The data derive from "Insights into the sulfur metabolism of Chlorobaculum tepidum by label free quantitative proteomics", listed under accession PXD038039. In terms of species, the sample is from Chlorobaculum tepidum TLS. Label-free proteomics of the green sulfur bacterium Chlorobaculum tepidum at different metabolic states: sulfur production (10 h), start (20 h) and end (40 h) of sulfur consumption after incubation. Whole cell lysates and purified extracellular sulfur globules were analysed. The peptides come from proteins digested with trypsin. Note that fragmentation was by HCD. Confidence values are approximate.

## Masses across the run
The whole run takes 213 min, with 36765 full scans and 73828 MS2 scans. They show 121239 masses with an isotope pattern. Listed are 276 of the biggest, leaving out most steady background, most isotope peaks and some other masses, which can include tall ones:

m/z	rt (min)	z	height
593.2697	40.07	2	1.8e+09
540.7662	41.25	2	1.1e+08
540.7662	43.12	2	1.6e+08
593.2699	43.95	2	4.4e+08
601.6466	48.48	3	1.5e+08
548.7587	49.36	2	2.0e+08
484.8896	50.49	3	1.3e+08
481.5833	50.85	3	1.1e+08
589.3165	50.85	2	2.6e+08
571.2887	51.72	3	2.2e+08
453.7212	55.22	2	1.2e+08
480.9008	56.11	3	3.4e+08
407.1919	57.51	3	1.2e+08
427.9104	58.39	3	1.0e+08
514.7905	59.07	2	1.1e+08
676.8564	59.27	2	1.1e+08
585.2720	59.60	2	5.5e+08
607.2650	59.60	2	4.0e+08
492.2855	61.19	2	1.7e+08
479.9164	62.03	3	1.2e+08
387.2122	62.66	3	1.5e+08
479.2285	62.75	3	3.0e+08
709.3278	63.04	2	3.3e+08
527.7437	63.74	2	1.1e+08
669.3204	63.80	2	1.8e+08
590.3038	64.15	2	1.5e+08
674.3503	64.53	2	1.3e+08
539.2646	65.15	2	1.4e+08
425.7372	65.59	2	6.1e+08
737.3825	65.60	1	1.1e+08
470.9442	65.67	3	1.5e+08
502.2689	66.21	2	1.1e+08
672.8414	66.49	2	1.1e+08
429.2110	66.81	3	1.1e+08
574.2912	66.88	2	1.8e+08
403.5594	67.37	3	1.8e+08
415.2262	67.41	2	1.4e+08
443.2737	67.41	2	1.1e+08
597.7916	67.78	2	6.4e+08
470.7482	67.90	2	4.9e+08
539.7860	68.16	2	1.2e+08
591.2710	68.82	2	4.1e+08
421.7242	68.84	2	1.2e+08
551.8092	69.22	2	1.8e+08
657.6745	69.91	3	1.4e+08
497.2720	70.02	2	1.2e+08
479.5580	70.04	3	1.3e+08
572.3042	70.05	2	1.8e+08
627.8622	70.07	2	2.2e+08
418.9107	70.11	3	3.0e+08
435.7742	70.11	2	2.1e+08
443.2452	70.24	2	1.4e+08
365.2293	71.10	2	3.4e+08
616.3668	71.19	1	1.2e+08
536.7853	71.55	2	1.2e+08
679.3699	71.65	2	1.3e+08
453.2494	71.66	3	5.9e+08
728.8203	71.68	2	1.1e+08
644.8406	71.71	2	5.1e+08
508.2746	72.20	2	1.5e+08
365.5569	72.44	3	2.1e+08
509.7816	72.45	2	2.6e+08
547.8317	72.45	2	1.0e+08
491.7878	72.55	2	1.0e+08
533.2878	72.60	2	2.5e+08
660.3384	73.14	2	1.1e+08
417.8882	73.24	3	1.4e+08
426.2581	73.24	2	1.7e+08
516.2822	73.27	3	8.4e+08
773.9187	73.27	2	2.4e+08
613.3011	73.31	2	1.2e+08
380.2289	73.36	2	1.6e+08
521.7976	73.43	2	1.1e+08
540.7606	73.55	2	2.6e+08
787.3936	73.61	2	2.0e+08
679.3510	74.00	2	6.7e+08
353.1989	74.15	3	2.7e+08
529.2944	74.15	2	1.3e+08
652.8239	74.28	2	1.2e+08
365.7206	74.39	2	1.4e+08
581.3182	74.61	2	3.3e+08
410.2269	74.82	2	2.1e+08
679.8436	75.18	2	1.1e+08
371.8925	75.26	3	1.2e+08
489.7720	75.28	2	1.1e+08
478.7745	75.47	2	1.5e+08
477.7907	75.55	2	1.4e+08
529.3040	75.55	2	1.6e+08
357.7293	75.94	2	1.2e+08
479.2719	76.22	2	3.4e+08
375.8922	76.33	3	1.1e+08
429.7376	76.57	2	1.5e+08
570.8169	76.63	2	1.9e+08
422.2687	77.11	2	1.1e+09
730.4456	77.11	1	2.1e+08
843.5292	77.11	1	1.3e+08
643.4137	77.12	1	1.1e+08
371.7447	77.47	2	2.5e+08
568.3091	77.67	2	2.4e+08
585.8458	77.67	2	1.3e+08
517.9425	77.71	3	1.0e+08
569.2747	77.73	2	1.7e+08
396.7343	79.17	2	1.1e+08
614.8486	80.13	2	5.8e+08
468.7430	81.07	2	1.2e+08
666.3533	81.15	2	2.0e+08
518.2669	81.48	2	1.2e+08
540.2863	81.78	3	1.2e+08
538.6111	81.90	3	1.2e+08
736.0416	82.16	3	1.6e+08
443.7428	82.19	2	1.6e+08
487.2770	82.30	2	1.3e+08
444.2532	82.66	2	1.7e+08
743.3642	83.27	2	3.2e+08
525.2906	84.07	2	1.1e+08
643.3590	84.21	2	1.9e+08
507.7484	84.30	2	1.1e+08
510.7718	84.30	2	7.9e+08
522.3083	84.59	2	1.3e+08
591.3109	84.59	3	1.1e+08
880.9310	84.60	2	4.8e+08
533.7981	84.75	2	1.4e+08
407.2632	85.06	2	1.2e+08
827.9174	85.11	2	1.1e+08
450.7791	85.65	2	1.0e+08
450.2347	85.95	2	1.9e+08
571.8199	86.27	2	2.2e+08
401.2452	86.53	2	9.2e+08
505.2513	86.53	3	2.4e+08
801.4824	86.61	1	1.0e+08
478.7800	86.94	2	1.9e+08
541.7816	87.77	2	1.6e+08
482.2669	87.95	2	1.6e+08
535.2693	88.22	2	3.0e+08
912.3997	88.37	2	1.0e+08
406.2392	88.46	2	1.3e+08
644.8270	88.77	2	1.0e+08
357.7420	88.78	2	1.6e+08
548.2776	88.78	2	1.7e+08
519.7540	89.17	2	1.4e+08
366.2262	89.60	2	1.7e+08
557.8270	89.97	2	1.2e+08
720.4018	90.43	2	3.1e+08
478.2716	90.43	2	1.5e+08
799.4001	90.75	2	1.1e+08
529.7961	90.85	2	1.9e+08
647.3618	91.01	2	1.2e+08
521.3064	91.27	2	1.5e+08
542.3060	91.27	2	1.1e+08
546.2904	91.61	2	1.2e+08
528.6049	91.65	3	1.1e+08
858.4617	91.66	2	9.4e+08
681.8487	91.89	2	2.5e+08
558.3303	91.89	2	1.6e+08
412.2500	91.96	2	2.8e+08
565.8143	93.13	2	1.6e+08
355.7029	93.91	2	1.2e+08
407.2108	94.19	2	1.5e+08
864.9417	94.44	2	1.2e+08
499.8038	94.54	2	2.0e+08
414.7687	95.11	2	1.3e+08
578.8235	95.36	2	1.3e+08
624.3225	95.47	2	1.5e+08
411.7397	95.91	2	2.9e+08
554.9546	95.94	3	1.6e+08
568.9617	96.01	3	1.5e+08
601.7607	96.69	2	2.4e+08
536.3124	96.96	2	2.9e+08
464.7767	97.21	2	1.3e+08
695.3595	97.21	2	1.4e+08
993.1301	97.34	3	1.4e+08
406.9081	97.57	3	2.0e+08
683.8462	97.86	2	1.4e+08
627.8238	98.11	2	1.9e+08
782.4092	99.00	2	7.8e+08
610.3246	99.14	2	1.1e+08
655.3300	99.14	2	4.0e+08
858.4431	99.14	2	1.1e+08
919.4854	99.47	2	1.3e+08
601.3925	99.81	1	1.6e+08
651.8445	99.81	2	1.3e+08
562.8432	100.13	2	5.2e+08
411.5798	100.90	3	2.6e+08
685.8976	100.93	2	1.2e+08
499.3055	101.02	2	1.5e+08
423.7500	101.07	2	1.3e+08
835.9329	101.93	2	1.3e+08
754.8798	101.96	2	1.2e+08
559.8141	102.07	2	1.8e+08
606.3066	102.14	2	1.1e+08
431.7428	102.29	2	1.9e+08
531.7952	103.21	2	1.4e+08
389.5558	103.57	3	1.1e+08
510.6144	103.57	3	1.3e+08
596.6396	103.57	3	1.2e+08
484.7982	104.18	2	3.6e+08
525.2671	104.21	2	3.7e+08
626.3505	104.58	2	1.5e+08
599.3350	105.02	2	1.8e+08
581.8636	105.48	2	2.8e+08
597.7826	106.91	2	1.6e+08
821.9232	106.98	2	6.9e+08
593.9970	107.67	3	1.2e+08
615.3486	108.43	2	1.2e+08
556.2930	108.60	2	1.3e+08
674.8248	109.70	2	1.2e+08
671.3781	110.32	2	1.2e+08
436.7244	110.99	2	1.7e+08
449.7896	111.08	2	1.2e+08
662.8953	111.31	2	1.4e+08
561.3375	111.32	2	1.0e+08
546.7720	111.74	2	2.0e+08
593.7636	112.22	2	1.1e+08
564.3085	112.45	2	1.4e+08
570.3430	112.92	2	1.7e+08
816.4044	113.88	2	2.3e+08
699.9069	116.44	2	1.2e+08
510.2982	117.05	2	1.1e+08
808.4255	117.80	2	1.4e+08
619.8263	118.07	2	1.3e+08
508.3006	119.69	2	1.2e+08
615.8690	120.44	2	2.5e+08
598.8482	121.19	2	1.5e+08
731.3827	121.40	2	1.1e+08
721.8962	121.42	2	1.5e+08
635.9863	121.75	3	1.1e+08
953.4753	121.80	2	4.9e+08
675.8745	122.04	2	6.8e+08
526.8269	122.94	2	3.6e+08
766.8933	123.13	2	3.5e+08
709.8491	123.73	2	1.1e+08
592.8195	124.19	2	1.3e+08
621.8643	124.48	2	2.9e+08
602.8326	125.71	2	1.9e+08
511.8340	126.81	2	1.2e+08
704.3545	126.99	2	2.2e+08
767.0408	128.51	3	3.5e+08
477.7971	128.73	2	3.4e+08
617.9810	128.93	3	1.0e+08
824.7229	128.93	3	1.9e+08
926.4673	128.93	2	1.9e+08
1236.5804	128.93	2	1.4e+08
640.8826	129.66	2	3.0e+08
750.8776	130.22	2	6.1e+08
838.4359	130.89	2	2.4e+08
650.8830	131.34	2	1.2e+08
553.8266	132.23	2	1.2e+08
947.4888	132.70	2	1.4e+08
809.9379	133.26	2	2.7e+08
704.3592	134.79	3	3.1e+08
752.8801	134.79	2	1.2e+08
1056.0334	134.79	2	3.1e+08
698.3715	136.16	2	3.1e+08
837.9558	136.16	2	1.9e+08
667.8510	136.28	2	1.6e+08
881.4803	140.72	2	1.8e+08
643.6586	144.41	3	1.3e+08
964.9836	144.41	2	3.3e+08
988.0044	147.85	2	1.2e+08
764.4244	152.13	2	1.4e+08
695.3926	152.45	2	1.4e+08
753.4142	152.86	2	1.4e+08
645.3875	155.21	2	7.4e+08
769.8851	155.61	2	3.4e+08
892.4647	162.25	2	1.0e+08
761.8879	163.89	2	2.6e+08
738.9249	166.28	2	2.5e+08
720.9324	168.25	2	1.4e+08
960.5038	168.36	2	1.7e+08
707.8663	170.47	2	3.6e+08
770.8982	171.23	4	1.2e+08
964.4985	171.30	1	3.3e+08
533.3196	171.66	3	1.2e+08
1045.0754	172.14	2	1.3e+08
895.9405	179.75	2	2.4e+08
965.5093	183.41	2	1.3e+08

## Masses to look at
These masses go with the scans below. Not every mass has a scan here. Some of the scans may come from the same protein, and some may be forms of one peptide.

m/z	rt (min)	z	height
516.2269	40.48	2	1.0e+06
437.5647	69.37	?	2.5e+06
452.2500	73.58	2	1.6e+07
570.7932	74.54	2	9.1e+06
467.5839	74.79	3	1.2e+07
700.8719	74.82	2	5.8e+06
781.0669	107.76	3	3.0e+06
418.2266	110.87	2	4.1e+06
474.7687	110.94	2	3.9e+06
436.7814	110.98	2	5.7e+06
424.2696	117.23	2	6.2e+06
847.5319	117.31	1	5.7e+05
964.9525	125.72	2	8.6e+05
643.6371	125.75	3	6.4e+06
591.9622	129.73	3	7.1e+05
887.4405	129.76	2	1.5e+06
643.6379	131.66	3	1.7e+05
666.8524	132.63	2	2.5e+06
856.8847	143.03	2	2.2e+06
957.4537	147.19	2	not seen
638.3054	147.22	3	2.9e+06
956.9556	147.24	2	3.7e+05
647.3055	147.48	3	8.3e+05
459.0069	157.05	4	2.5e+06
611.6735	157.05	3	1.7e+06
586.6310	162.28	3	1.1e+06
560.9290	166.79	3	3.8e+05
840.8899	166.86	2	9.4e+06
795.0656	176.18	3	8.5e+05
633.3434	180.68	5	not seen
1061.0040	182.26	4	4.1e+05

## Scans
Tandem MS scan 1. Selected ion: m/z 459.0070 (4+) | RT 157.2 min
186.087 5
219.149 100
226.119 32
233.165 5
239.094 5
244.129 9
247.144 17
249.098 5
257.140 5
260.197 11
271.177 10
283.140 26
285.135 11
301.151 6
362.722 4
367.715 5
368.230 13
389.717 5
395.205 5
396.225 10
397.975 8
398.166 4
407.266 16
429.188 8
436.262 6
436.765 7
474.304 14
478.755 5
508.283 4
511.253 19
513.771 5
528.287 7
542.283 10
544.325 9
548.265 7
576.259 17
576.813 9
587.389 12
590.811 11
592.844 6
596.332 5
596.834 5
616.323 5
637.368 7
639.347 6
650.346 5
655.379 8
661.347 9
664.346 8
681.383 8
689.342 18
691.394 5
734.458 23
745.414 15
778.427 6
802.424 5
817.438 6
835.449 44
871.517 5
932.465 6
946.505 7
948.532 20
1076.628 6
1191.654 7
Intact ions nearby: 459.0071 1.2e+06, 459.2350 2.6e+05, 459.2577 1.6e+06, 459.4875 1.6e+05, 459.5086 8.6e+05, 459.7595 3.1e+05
Assignments: int. GAG (186.087); a2 (219.149); int. PGA (226.119); b2 (247.144); y2 (260.197); int. PGAG (283.140); y6++ (389.717); int. PGAGI (396.225); y3 (407.266); int. GSFH (429.188); int. PGAGID (511.253); y4 (544.325); y10++ (596.332); y10++ isotope (596.834); y12++ (681.383); y5 (691.394); y14++ (745.414); y6 (778.427); y7-H2O (817.438); y7 (835.449); y8 (948.532); y9 (1076.628); y10 (1191.654)
Top hit: VFPGAGIDKLGSFHFIK (0.99)
From: Aminomethyltransferase (gcvT, Q8KBJ9)

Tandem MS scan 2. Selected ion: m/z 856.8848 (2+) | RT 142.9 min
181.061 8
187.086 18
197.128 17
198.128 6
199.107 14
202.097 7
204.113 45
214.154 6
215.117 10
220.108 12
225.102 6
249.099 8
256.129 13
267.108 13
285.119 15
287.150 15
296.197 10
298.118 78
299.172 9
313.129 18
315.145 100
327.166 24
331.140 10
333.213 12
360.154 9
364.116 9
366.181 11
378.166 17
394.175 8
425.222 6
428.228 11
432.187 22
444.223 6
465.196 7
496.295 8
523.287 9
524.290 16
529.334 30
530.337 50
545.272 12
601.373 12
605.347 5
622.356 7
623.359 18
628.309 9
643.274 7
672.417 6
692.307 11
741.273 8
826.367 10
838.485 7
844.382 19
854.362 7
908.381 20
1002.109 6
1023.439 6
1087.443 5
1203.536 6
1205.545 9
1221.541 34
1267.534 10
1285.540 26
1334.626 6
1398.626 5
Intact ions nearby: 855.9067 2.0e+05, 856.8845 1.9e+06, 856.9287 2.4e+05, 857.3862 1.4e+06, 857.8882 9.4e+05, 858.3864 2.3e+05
Assignments: y2-H2O (267.108); y2 (285.119); a2 (287.150); b2-NH3 (298.118); b2 (315.145); b3 (428.228); y3 (432.187); y4 (545.272); y10++ (643.274); int. PTYSEM[Dioxidation] (741.273); y8 (1087.443); y10-H2O (1267.534); y10 (1285.540); y11 (1398.626)
Top hit: WQLPTYSEM[Dioxidation]LFEH (0.85)
From: Glutamine synthetase (glnA, Q8KCK4)

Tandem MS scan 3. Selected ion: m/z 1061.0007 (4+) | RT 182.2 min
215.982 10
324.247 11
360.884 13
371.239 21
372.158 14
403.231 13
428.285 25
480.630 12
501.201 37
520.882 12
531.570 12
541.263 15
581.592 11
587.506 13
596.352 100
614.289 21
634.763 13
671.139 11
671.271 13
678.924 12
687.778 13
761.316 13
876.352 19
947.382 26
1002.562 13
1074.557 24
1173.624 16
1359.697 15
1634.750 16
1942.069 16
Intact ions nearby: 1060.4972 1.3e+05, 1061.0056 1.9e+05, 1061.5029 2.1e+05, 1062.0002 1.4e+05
Assignments: no ion series assigned
Top hit: no confident match

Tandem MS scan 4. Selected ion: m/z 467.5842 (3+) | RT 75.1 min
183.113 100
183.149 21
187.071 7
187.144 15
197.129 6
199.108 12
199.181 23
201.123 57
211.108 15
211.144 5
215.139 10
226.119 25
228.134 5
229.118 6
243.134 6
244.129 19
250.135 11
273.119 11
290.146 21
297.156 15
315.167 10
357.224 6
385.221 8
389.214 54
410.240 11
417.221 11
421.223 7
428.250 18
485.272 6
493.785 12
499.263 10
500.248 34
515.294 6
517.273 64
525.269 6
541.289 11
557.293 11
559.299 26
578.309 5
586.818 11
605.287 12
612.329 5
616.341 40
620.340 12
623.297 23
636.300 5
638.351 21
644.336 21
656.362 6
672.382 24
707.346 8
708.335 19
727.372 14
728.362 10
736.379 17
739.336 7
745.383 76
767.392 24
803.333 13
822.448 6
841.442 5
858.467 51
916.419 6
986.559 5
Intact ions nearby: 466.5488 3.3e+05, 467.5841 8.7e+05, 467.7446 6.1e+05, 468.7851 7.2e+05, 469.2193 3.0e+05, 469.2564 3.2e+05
Assignments: int. AD (187.071); a2 (201.123); b2-H2O (211.108); int. IE-CO (215.139); int. VQ (228.134); b2 (229.118); int. IE (243.134); int. DK (244.129); y4-H2O++ (250.135); y2-NH3 (273.119); y2 (290.146); int. ADK (315.167); y3 (389.214); y7-NH3++ (421.223); int. ADKI (428.250); y8-NH3++ (485.272); y8++ (493.785); y4-H2O (499.263); y4-NH3 (500.248); y4 (517.273); b5-H2O (525.269); y10-NH3++ (578.309); y10++ (586.818); y5 (616.341); b6-H2O (638.351); b6 (656.362); y6-H2O (727.372); y6-NH3 (728.362); y6 (745.383); b7-H2O (767.392); y7-NH3 (841.442); y7 (858.467); y8 (986.559)
Top hit: EVADKIEVQVDR (0.99)
From: Glutamine synthetase (glnA, Q8KCK4)

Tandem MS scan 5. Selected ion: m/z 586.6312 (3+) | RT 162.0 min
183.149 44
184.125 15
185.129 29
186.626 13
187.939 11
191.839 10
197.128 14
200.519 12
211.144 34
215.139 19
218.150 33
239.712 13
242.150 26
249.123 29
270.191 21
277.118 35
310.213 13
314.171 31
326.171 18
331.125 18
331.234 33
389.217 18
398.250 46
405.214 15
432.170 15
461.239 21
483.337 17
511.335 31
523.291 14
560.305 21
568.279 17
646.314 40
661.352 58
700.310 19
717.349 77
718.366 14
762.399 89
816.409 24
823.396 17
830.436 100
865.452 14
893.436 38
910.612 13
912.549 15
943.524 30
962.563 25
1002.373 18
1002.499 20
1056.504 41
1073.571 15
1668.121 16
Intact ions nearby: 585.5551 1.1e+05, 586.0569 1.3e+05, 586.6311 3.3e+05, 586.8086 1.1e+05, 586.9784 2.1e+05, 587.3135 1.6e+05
Assignments: b2 (185.129); y2 (218.150); b3 (314.171); int. TND (331.125); y3 (331.234); int. FLQ (389.217); int. LQY (405.214); int. TTND (432.170); b4 (461.239); y5 (560.305); y6 (661.352); y7 (762.399); b7 (865.452); y8 (893.436); y9 (1056.504)
Top hit: ALEFLQYMTTNDLAK (0.99)
From: Aminomethyltransferase (gcvT, Q8KBJ9)

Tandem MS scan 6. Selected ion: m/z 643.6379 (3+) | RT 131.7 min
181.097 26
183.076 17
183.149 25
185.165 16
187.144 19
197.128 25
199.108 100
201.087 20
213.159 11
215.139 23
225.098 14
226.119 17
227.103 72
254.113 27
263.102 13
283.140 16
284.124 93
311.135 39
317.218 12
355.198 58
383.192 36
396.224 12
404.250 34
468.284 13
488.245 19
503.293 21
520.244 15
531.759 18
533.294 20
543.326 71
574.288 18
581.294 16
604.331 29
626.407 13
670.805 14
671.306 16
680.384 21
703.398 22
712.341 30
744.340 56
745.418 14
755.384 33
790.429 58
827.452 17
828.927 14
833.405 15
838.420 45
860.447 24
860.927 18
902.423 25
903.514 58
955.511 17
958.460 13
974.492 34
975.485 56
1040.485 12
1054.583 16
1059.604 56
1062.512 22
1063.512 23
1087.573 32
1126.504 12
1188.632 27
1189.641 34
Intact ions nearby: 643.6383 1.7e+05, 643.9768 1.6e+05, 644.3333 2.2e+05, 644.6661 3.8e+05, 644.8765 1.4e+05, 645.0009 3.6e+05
Assignments: b2-H2O (183.076); b2 (201.087); b3-H2O (254.113); b4-H2O (311.135); y8-CH4SO++ (488.245); y8++ (520.244); y11++ (670.805); y11++ isotope (671.306); y12-CH4SO++ (712.341); y12++ (744.340); y6 (755.384); y7-CH4SO (838.420); y7 (902.423); y8-CH4SO (975.485); y9-CH4SO (1062.512); y9-CH4SO isotope (1063.512); y9 (1126.504)
Top hit: EAAGLFDVSHM[Oxidation]GNFYVR (0.90)
From: Aminomethyltransferase (gcvT, Q8KBJ9)

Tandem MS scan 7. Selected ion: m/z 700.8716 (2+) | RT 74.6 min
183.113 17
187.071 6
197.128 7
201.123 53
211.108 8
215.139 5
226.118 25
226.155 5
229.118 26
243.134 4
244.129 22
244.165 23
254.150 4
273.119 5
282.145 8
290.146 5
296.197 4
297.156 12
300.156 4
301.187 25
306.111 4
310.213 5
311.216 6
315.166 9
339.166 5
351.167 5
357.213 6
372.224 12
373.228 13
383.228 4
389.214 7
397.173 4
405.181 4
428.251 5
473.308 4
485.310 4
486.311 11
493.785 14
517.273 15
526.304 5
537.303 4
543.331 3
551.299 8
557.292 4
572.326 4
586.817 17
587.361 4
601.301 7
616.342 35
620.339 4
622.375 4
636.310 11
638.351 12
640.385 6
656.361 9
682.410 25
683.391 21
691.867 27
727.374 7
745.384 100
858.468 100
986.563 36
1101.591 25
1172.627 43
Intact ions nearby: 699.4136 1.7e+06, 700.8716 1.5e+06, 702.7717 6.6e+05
Same neutral mass as scan 4, in a different charge state. Shared peaks include that scan's y3, y4, y5, y6, y7, y8, y8++ and y10++.
Assignments: int. AD (187.071); a2 (201.123); b2-H2O (211.108); int. IE-CO (215.139); b2 (229.118); int. IE (243.134); int. DK (244.129); y2-NH3 (273.119); b3-H2O (282.145); y2 (290.146); b3 (300.156); int. ADK (315.166); int. DKI (357.213); y3 (389.214); b4-H2O (397.173); int. ADKI (428.251); y8++ (493.785); y4 (517.273); y9++ (551.299); y10++ (586.817); y5 (616.342); b6-H2O (638.351); b6 (656.361); p-H2O++ (691.867); y6-H2O (727.374); y6 (745.384); y7 (858.468); y8 (986.563); y9 (1101.591); y10 (1172.627)
Top hit: EVADKIEVQVDR (0.99)
From: Glutamine synthetase (glnA, Q8KCK4)

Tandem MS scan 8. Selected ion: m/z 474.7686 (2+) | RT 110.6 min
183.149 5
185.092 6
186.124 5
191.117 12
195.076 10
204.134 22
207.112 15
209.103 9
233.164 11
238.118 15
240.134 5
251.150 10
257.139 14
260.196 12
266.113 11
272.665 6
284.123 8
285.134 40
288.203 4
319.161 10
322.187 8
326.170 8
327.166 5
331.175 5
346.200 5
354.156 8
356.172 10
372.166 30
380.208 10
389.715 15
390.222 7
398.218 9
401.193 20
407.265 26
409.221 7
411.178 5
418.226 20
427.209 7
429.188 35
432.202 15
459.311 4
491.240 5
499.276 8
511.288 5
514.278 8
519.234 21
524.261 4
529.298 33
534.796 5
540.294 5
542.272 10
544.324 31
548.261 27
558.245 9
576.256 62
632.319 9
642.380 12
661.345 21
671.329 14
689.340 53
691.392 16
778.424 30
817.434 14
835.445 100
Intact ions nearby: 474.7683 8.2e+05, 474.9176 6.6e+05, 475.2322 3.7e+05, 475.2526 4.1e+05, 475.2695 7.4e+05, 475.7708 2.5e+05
Relative to scan 1, this peptide measures about 884.48 Da lighter. Recurring here: that scan's y2, y3, y4, y5, y6, y6++ and y7.
Assignments: b3-H2O (240.134); y2 (260.196); y4++ (272.665); y5++ (346.200); int. SFH-H2O (354.156); int. SFH (372.166); y6++ (389.715); int. HFI (398.218); y3 (407.265); y7-H2O++ (409.221); y7++ (418.226); int. GSFH (429.188); int. FHF (432.202); a5 (514.278); int. SFHF (519.234); b5-H2O (524.261); b5 (542.272); y4 (544.324); a6 (661.345); b6-H2O (671.329); b6 (689.340); y5 (691.392); y6 (778.424); y7-H2O (817.434); y7 (835.445)
Top hit: LGSFHFIK (0.99)
From: Aminomethyltransferase (gcvT, Q8KBJ9)

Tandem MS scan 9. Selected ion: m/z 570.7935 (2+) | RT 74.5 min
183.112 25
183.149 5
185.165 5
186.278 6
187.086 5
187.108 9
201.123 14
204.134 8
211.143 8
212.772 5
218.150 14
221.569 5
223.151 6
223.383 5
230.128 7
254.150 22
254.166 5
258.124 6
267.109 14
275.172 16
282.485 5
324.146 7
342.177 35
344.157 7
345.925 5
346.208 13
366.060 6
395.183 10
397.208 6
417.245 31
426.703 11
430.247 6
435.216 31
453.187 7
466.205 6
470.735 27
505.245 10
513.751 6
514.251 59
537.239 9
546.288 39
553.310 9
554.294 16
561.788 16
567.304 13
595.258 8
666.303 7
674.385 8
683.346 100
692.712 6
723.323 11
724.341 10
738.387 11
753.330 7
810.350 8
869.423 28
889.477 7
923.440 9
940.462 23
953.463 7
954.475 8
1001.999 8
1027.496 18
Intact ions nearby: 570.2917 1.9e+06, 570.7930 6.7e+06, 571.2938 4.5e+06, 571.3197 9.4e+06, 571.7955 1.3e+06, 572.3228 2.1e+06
Assignments: b2-H2O (183.112); b2 (201.123); y2 (218.150); int. AW-CO (230.128); b3-H2O (254.150); int. AW (258.124); int. HE (267.109); y3 (275.172); int. WH (324.146); y7++ (342.177); y4 (346.208); int. AWH (395.183); y5 (417.245); y8-NH3++ (426.703); y8++ (435.216); int. WHE (453.187); y9++ (470.735); y10-H2O++ (505.245); y10++ (514.251); y6 (546.288); p-H2O++ (561.788); y7 (683.346); b6 (724.341); y8 (869.423); b9 (923.440); y9 (940.462); y10 (1027.496)
Top hit: LSAWHEAAGAK (0.99)
From: Aminomethyltransferase (gcvT, Q8KBJ9)

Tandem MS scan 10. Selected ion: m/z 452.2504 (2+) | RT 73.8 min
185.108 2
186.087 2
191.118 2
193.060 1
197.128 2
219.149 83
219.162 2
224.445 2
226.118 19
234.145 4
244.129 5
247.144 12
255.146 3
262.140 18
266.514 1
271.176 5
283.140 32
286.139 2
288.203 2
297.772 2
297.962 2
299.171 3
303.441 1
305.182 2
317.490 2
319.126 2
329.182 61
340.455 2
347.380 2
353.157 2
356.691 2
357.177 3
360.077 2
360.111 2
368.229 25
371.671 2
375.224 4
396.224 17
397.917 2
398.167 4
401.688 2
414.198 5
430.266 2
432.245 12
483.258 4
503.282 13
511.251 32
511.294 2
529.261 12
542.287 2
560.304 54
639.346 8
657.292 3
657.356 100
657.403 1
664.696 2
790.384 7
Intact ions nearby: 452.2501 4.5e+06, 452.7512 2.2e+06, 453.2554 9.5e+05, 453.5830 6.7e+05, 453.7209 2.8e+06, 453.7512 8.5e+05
Assignments: int. GAG (186.087); a2 (219.149); int. PGA (226.118); y2-H2O (244.129); b2 (247.144); y2 (262.140); int. PGAG (283.140); int. GID (286.139); int. GAGI (299.171); y7++ (329.182); int. AGID (357.177); y3 (375.224); int. PGAGI (396.224); y4 (432.245); y5 (503.282); int. PGAGID (511.251); y6 (560.304); y7-H2O (639.346); y7 (657.356)
Top hit: VFPGAGIDK (0.99)
From: Aminomethyltransferase (gcvT, Q8KBJ9)

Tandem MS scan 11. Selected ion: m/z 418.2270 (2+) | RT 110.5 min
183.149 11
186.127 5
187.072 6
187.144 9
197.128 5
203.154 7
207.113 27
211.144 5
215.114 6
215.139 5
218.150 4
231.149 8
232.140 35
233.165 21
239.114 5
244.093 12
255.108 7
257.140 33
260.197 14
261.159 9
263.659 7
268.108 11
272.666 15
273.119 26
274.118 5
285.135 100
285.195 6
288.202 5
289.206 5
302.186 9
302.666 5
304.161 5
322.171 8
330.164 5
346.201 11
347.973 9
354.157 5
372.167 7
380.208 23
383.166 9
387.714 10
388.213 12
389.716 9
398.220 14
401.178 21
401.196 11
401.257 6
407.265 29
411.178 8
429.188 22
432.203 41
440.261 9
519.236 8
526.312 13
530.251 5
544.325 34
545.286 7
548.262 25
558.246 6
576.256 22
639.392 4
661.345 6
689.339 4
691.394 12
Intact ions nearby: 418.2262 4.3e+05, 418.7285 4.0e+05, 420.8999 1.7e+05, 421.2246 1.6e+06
Against scan 8, this peptide measures about 113.08 Da lighter. The peaks in common include scan 8's y2, y3, y4, y4++, y5, y5++ and y6++. Shifted by that mass: that scan's b5 to 429.188 (b4 here), b6 to 576.256 (b5 here).
Assignments: y2 (260.197); y4++ (272.666); b3-H2O (274.118); y5++ (346.201); int. SFH-H2O (354.157); int. SFH (372.167); y6++ (389.716); int. HFI (398.220); a4 (401.196); y3 (407.265); b4-H2O (411.178); b4 (429.188); int. FHF (432.203); int. SFHF (519.236); y4-H2O (526.312); y4 (544.325); int. FHFI (545.286); a5 (548.262); b5-H2O (558.246); b5 (576.256); a6 (661.345); b6 (689.339); y5 (691.394)
Top hit: GSFHFIK (0.99)
From: Aminomethyltransferase (gcvT, Q8KBJ9)

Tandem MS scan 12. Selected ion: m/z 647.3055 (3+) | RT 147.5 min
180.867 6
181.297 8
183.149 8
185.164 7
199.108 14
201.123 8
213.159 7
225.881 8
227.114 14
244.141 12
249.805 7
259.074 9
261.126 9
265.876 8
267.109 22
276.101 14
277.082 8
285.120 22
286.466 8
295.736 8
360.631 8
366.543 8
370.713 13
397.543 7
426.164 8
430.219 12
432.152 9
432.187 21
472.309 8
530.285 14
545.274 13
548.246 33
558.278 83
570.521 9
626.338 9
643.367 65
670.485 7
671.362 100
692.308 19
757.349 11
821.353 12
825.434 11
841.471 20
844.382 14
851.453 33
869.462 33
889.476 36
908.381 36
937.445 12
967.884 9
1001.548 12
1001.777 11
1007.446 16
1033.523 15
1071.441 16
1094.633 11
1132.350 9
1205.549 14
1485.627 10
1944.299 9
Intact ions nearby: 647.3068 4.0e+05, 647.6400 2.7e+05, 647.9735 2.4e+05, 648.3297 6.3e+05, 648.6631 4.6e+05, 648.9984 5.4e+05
Relative to scan 2, this peptide measures about 227.14 Da heavier. Recurring here: that scan's y2, y3 and y4.
Assignments: int. PT (199.108); b2-NH3 (227.114); b2 (244.141); int. M[Oxidation]L (261.126); y2-H2O (267.109); y2 (285.120); b3 (430.219); y3 (432.187); a4 (530.285); y4 (545.274); b4 (558.278); a5 (643.367); b5 (671.362); y5 (692.308); y6-CH4SO (757.349); y6 (821.353); a7 (841.471); y7-CH4SO (844.382); b7-H2O (851.453); b7 (869.462); y7 (908.381); y8-CH4SO (1007.446); y8 (1071.441); y10-CH4SO (1205.549)
Top hit: SRWQLPTYSEM[Oxidation]LFEH (0.99)
From: Glutamine synthetase (glnA, Q8KCK4)

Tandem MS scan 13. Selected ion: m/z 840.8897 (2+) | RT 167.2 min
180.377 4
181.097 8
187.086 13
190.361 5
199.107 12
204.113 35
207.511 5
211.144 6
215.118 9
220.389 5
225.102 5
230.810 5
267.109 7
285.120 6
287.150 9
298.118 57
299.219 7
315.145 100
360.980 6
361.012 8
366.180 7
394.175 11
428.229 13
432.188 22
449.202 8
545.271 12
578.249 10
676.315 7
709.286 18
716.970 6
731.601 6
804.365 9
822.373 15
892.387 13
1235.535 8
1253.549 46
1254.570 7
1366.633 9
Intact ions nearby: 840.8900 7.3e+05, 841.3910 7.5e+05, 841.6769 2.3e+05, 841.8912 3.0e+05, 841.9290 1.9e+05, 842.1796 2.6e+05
Compared with scan 2, this peptide measures about 31.99 Da lighter. The peaks in common include scan 2's b2, b3, y2, y3 and y4. Shifted by that mass: that scan's y10 to 1253.549, y11 to 1366.633.
Assignments: int. PT-H2O (181.097); int. PT (199.107); int. LP (211.144); y2-H2O (267.109); y2 (285.120); a2 (287.150); b2-NH3 (298.118); b2 (315.145); y6-H2O++ (394.175); b3 (428.229); y3 (432.188); int. PTYS (449.202); y4 (545.271); int. PTYSE (578.249); y5 (676.315); int. PTYSEM (709.286); y7 (892.387); y10-H2O (1235.535); y10 (1253.549); y11 (1366.633)
Top hit: WQLPTYSEMLFEH (0.99)
From: Glutamine synthetase (glnA, Q8KCK4)

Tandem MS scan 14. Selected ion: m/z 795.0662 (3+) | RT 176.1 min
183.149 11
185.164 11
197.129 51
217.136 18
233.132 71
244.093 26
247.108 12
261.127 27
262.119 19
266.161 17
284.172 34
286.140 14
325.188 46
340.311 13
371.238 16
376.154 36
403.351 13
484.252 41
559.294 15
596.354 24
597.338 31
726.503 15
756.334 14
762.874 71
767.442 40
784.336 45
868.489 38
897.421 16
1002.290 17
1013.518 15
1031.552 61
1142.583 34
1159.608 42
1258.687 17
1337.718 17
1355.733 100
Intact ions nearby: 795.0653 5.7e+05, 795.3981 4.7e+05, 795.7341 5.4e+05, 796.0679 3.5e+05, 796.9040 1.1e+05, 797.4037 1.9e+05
Assignments: b2-CH4SO (197.129); a2 (233.132); b2 (261.127); int. FGG (262.119); y2-H2O (266.161); y2 (284.172); int. PVQ (325.188); b3 (376.154); y4 (484.252); y5 (597.338); a7 (756.334); y7 (767.442); b7 (784.336); y8 (868.489); b8 (897.421); y9 (1031.552); y10-NH3 (1142.583); y10 (1159.608); y11 (1258.687); y12-H2O (1337.718); y12 (1355.733)
Top hit: M[Oxidation]IDFGGFLMPVQYTGIIAEHK (0.99)
From: Aminomethyltransferase (gcvT, Q8KBJ9)

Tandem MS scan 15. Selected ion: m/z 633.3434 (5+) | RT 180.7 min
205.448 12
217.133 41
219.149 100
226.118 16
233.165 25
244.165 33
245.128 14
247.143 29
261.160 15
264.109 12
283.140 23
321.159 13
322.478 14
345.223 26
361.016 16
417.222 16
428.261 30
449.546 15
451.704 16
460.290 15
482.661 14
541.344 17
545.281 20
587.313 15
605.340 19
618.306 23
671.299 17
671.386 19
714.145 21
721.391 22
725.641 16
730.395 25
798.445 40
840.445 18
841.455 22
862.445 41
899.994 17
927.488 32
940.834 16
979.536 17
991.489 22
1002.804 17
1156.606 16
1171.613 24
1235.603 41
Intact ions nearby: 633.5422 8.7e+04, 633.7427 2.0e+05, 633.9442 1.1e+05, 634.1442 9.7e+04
Assignments: a2 (219.149); int. PGA (226.118); b2 (247.143); int. PGAG (283.140); y3 (345.223); y4-CH4SO (428.261); y5-CH4SO (541.344); y5 (605.340); y11++ (618.306); y8-CH4SO (798.445); y8 (862.445); y9-CH4SO (927.488); y9 (991.489); y11-CH4SO (1171.613); y11 (1235.603)
Top hit: VFPGAGIDKLGSFHFIKLPFEGAEIM[Oxidation]VAR (0.60)
From: Aminomethyltransferase (gcvT, Q8KBJ9), if the peptide is right

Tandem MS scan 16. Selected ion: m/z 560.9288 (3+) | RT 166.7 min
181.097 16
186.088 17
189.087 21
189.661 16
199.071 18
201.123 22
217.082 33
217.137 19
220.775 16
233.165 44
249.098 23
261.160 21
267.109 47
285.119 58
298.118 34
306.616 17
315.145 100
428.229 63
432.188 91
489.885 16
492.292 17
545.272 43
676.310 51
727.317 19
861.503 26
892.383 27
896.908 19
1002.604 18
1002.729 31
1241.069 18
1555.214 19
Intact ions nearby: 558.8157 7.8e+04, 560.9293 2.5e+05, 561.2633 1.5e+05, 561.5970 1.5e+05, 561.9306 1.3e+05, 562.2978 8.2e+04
The same neutral mass as scan 13, at another charge. Recurring here: that scan's b2, b3, y2, y3, y4, y5 and y7.
Assignments: int. SE-CO (189.087); int. SE-H2O (199.071); int. SE (217.082); int. LF-CO (233.165); int. LF (261.160); y2-H2O (267.109); y2 (285.119); b2-NH3 (298.118); b2 (315.145); b3 (428.229); y3 (432.188); y4 (545.272); y5 (676.310); y7 (892.383)
Top hit: WQLPTYSEMLFEH (0.99)
From: Glutamine synthetase (glnA, Q8KCK4)

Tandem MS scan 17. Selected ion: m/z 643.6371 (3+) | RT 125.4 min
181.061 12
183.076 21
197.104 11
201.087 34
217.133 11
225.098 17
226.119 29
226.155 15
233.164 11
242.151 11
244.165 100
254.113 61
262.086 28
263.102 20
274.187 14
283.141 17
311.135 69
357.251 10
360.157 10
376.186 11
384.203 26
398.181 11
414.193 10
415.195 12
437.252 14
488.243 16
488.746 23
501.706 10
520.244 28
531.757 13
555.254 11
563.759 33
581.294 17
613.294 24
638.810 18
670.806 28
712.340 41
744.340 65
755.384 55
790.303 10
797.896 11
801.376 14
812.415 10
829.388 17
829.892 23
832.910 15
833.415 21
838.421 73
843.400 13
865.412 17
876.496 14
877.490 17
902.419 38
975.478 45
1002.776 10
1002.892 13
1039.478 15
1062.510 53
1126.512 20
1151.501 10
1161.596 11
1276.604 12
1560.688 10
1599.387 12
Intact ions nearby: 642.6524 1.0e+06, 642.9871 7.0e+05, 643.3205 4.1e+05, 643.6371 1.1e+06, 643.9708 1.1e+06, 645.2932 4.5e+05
Same precursor as scan 6, but 6 min earlier. The peaks in common include that scan's b2, y6, y7, y8++, y9, y11++ and y12++.
Assignments: b2-H2O (183.076); b2 (201.087); int. AGL (242.151); b3-H2O (254.113); y2 (274.187); b4-H2O (311.135); int. LFD (376.186); y3 (437.252); y8-CH4SO++ (488.243); y8++ (520.244); y9-CH4SO++ (531.757); y9++ (563.759); y10-CH4SO++ (581.294); y10++ (613.294); y11-CH4SO++ (638.810); y11++ (670.806); y12-CH4SO++ (712.340); y12++ (744.340); y6 (755.384); y14++ (829.388); y14++ isotope (829.892); y7-CH4SO (838.421); y7 (902.419); y8-CH4SO (975.478); y8 (1039.478); y9-CH4SO (1062.510); y9 (1126.512); y11-CH4SO (1276.604)
Top hit: EAAGLFDVSHM[Oxidation]GNFYVR (0.99)
From: Aminomethyltransferase (gcvT, Q8KBJ9)

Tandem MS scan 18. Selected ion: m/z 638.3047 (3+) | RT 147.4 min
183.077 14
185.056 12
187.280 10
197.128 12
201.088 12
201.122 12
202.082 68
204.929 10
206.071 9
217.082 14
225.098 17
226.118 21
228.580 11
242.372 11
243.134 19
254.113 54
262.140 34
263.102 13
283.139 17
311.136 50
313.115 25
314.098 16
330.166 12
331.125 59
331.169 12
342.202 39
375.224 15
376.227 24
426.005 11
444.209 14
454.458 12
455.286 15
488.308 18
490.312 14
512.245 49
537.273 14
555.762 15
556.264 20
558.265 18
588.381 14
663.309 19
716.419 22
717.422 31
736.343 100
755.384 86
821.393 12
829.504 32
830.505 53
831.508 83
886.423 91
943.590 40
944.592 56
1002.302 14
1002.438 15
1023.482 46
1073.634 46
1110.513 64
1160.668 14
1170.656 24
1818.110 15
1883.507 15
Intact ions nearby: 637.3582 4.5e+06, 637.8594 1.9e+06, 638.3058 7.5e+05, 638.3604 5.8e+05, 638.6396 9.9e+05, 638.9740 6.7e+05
Relative to scan 17, the neutral mass is about 16.00 Da lighter. The peaks in common include that scan's b2 and y6. Moved by the same mass, divided by the ion's charge: that scan's y7 to 886.423, y8 to 1023.482, y8++ to 512.245, y9 to 1110.513, y9++ to 555.762.
Assignments: b2-H2O (183.077); b2 (201.088); b3-H2O (254.113); b4-H2O (311.136); y8++ (512.245); y9++ (555.762); y9++ isotope (556.264); y12++ (736.343); y6 (755.384); y14++ (821.393); y7 (886.423); y8 (1023.482); y9 (1110.513)
Top hit: EAAGLFDVSHMGNFYVR (0.90)
From: Aminomethyltransferase (gcvT, Q8KBJ9)
Likely interfering peptide: NSEILEVLIDK [z=2] - b2 (202.082); y2 (262.140); b3 (331.125); y3 (375.224); b4 (444.209); y4 (488.308); y6 (716.419); y7 (829.504)

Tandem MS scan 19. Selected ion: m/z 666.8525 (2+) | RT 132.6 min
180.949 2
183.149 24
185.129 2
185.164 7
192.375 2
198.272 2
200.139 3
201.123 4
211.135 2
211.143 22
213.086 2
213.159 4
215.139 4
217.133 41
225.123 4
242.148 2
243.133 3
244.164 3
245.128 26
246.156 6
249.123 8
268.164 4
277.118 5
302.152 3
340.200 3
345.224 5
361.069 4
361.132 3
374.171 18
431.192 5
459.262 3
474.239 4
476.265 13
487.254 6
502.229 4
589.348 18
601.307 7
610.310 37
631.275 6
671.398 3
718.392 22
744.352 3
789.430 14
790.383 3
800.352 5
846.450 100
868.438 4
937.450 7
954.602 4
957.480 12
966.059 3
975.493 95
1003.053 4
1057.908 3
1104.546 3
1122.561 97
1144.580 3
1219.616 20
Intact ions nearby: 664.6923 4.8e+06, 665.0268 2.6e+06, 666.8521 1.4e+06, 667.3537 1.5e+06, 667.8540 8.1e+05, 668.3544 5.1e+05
Assignments: a2 (183.149); b2 (211.143); int. EI-CO (215.139); int. PF-CO (217.133); int. EI-H2O (225.123); int. EI (243.133); int. PF (245.128); y2 (246.156); int. FE-CO (249.123); int. FE (277.118); int. MVA (302.152); b3-H2O (340.200); y3 (345.224); int. PFE (374.171); int. PFEG (431.192); a4 (459.262); y4 (476.265); b4 (487.254); int. PFEGA (502.229); y5 (589.348); y11-H2O++ (601.307); y11++ (610.310); int. PFEGAE (631.275); y6 (718.392); b7 (744.352); y7 (789.430); y8 (846.450); y9-H2O (957.480); y9 (975.493); y10-H2O (1104.546); y10 (1122.561); y11 (1219.616)
Top hit: LPFEGAEIMVAR (0.99)
From: Aminomethyltransferase (gcvT, Q8KBJ9)

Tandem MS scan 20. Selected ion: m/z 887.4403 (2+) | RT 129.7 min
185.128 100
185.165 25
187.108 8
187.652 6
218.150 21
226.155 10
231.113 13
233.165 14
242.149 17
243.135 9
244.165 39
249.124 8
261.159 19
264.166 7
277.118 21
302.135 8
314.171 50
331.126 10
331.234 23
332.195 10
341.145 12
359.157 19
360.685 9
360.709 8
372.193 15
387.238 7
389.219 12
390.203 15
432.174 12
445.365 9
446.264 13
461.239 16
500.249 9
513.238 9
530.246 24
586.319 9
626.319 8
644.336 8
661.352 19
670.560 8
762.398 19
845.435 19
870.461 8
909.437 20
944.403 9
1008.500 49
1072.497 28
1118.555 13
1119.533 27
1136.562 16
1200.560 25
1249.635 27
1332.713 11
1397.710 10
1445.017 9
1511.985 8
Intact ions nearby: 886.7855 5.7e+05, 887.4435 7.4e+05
Relative to scan 5, this peptide measures about 15.99 Da heavier. Shared peaks include scan 5's b2, b3, b4, y2, y3, y6 and y7. Shifted by that mass: scan 5's y8 to 909.437, y9 to 1072.497.
Assignments: b2 (185.128); y2 (218.150); b3 (314.171); int. TND (331.126); y3 (331.234); int. LEF-H2O (372.193); int. FLQ (389.219); int. LEF (390.203); int. TTND (432.174); y4 (446.264); b4 (461.239); y6 (661.352); y7 (762.398); y8-CH4SO (845.435); y8 (909.437); y9-CH4SO (1008.500); y9 (1072.497); y10-CH4SO (1136.562); y10 (1200.560); y11-CH4SO (1249.635)
Top hit: ALEFLQYM[Oxidation]TTNDLAK (0.99)
From: Aminomethyltransferase (gcvT, Q8KBJ9)

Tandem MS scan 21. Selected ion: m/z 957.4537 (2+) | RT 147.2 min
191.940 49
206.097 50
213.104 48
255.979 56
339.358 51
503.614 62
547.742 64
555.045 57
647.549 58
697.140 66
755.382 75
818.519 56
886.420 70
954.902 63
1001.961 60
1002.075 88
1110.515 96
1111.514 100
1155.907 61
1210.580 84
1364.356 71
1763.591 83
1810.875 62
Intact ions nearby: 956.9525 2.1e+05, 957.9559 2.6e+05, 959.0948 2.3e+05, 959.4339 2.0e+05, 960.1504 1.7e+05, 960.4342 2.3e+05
Assignments: y6 (755.382); y7 (886.420); y9 (1110.515); y9 isotope (1111.514)
Top hit: EAAGLFDVSHMGNFYVR at M+1 (0.60)
From: Aminomethyltransferase (gcvT, Q8KBJ9), if the peptide is right

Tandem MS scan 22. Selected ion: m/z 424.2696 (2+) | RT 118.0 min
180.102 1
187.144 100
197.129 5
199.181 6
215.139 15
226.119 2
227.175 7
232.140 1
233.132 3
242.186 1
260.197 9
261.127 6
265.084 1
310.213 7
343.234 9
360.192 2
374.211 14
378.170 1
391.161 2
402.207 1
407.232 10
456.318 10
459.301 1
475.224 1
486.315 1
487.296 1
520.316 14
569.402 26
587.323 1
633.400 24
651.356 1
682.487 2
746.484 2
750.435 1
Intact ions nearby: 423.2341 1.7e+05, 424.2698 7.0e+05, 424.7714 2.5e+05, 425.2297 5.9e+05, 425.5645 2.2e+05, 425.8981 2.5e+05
Assignments: a2 (187.144); b2-H2O (197.129); int. LL-CO (199.181); b2 (215.139); int. LL (227.175); int. LM[Oxidation]-CO (233.132); y2-H2O (242.186); y2 (260.197); int. LM[Oxidation] (261.127); b3-H2O (310.213); y3-CH4SO (343.234); int. LLM[Oxidation] (374.211); y3 (407.232); y4-CH4SO (456.318); int. LLLM[Oxidation] (487.296); y4 (520.316); y5-CH4SO (569.402); y5 (633.400); y6-CH4SO (682.487); y6 (746.484)
Top hit: TLLLM[Oxidation]IK (0.99)
From: Glutamine synthetase (glnA, Q8KCK4)

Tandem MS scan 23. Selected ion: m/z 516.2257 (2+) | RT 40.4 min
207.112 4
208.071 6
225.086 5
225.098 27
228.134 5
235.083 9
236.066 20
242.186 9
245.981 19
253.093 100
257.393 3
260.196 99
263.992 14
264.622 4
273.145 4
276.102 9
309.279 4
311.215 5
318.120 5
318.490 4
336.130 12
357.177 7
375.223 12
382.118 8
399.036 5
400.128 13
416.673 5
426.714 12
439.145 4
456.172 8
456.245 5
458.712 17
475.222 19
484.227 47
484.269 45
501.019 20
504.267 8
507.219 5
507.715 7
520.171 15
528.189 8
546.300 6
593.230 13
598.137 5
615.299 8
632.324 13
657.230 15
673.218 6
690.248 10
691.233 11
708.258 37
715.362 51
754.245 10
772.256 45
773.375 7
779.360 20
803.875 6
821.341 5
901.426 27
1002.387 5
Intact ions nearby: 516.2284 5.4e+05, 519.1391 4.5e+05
Assignments: no ion series assigned
Top hit: no confident match

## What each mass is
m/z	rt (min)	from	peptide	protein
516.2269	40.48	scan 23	not assigned	-
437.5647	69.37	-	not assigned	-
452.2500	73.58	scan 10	VFPGAGIDK	gcvT
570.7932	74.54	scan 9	LSAWHEAAGAK	gcvT
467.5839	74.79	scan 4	EVADKIEVQVDR	glnA
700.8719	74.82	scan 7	EVADKIEVQVDR	glnA
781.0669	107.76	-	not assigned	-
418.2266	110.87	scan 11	GSFHFIK	gcvT
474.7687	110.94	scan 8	LGSFHFIK	gcvT
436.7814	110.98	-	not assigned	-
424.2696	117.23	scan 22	TLLLM[Oxidation]IK	glnA
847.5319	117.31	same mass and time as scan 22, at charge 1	TLLLM[Oxidation]IK	glnA
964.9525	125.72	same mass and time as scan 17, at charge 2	EAAGLFDVSHM[Oxidation]GNFYVR	gcvT
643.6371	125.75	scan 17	EAAGLFDVSHM[Oxidation]GNFYVR	gcvT
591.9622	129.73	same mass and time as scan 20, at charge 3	ALEFLQYM[Oxidation]TTNDLAK	gcvT
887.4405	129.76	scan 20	ALEFLQYM[Oxidation]TTNDLAK	gcvT
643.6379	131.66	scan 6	EAAGLFDVSHM[Oxidation]GNFYVR	gcvT
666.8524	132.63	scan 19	LPFEGAEIMVAR	gcvT
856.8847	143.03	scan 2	WQLPTYSEM[Dioxidation]LFEH	glnA
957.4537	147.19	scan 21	EAAGLFDVSHMGNFYVR at M+1 (uncertain)	gcvT, if the peptide is right
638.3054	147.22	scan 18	EAAGLFDVSHMGNFYVR	gcvT
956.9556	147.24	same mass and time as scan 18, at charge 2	EAAGLFDVSHMGNFYVR	gcvT
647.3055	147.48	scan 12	SRWQLPTYSEM[Oxidation]LFEH	glnA
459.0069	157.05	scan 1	VFPGAGIDKLGSFHFIK	gcvT
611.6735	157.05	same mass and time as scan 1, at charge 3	VFPGAGIDKLGSFHFIK	gcvT
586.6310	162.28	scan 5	ALEFLQYMTTNDLAK	gcvT
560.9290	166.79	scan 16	WQLPTYSEMLFEH	glnA
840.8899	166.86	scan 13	WQLPTYSEMLFEH	glnA
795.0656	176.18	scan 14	M[Oxidation]IDFGGFLMPVQYTGIIAEHK	gcvT
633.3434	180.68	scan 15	VFPGAGIDKLGSFHFIKLPFEGAEIM[Oxidation]VAR (uncertain)	gcvT, if the peptide is right
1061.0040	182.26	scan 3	not assigned	-

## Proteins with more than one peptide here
- Scans 1, 5, 6, 8, 9, 10, 11, 14, 17, 18, 19 and 20: 9 peptides of Aminomethyltransferase (gcvT, Q8KBJ9). These scans cover residues 6-37, 41-57, 61-75 and 159-187 of its 365 residues. Scans 15 and 21 may belong here too.
- Scans 2, 4, 7, 12, 13, 16 and 22: 4 peptides of Glutamine synthetase (glnA, Q8KCK4). These scans cover residues 590-596 and 688-714 of its 714 residues.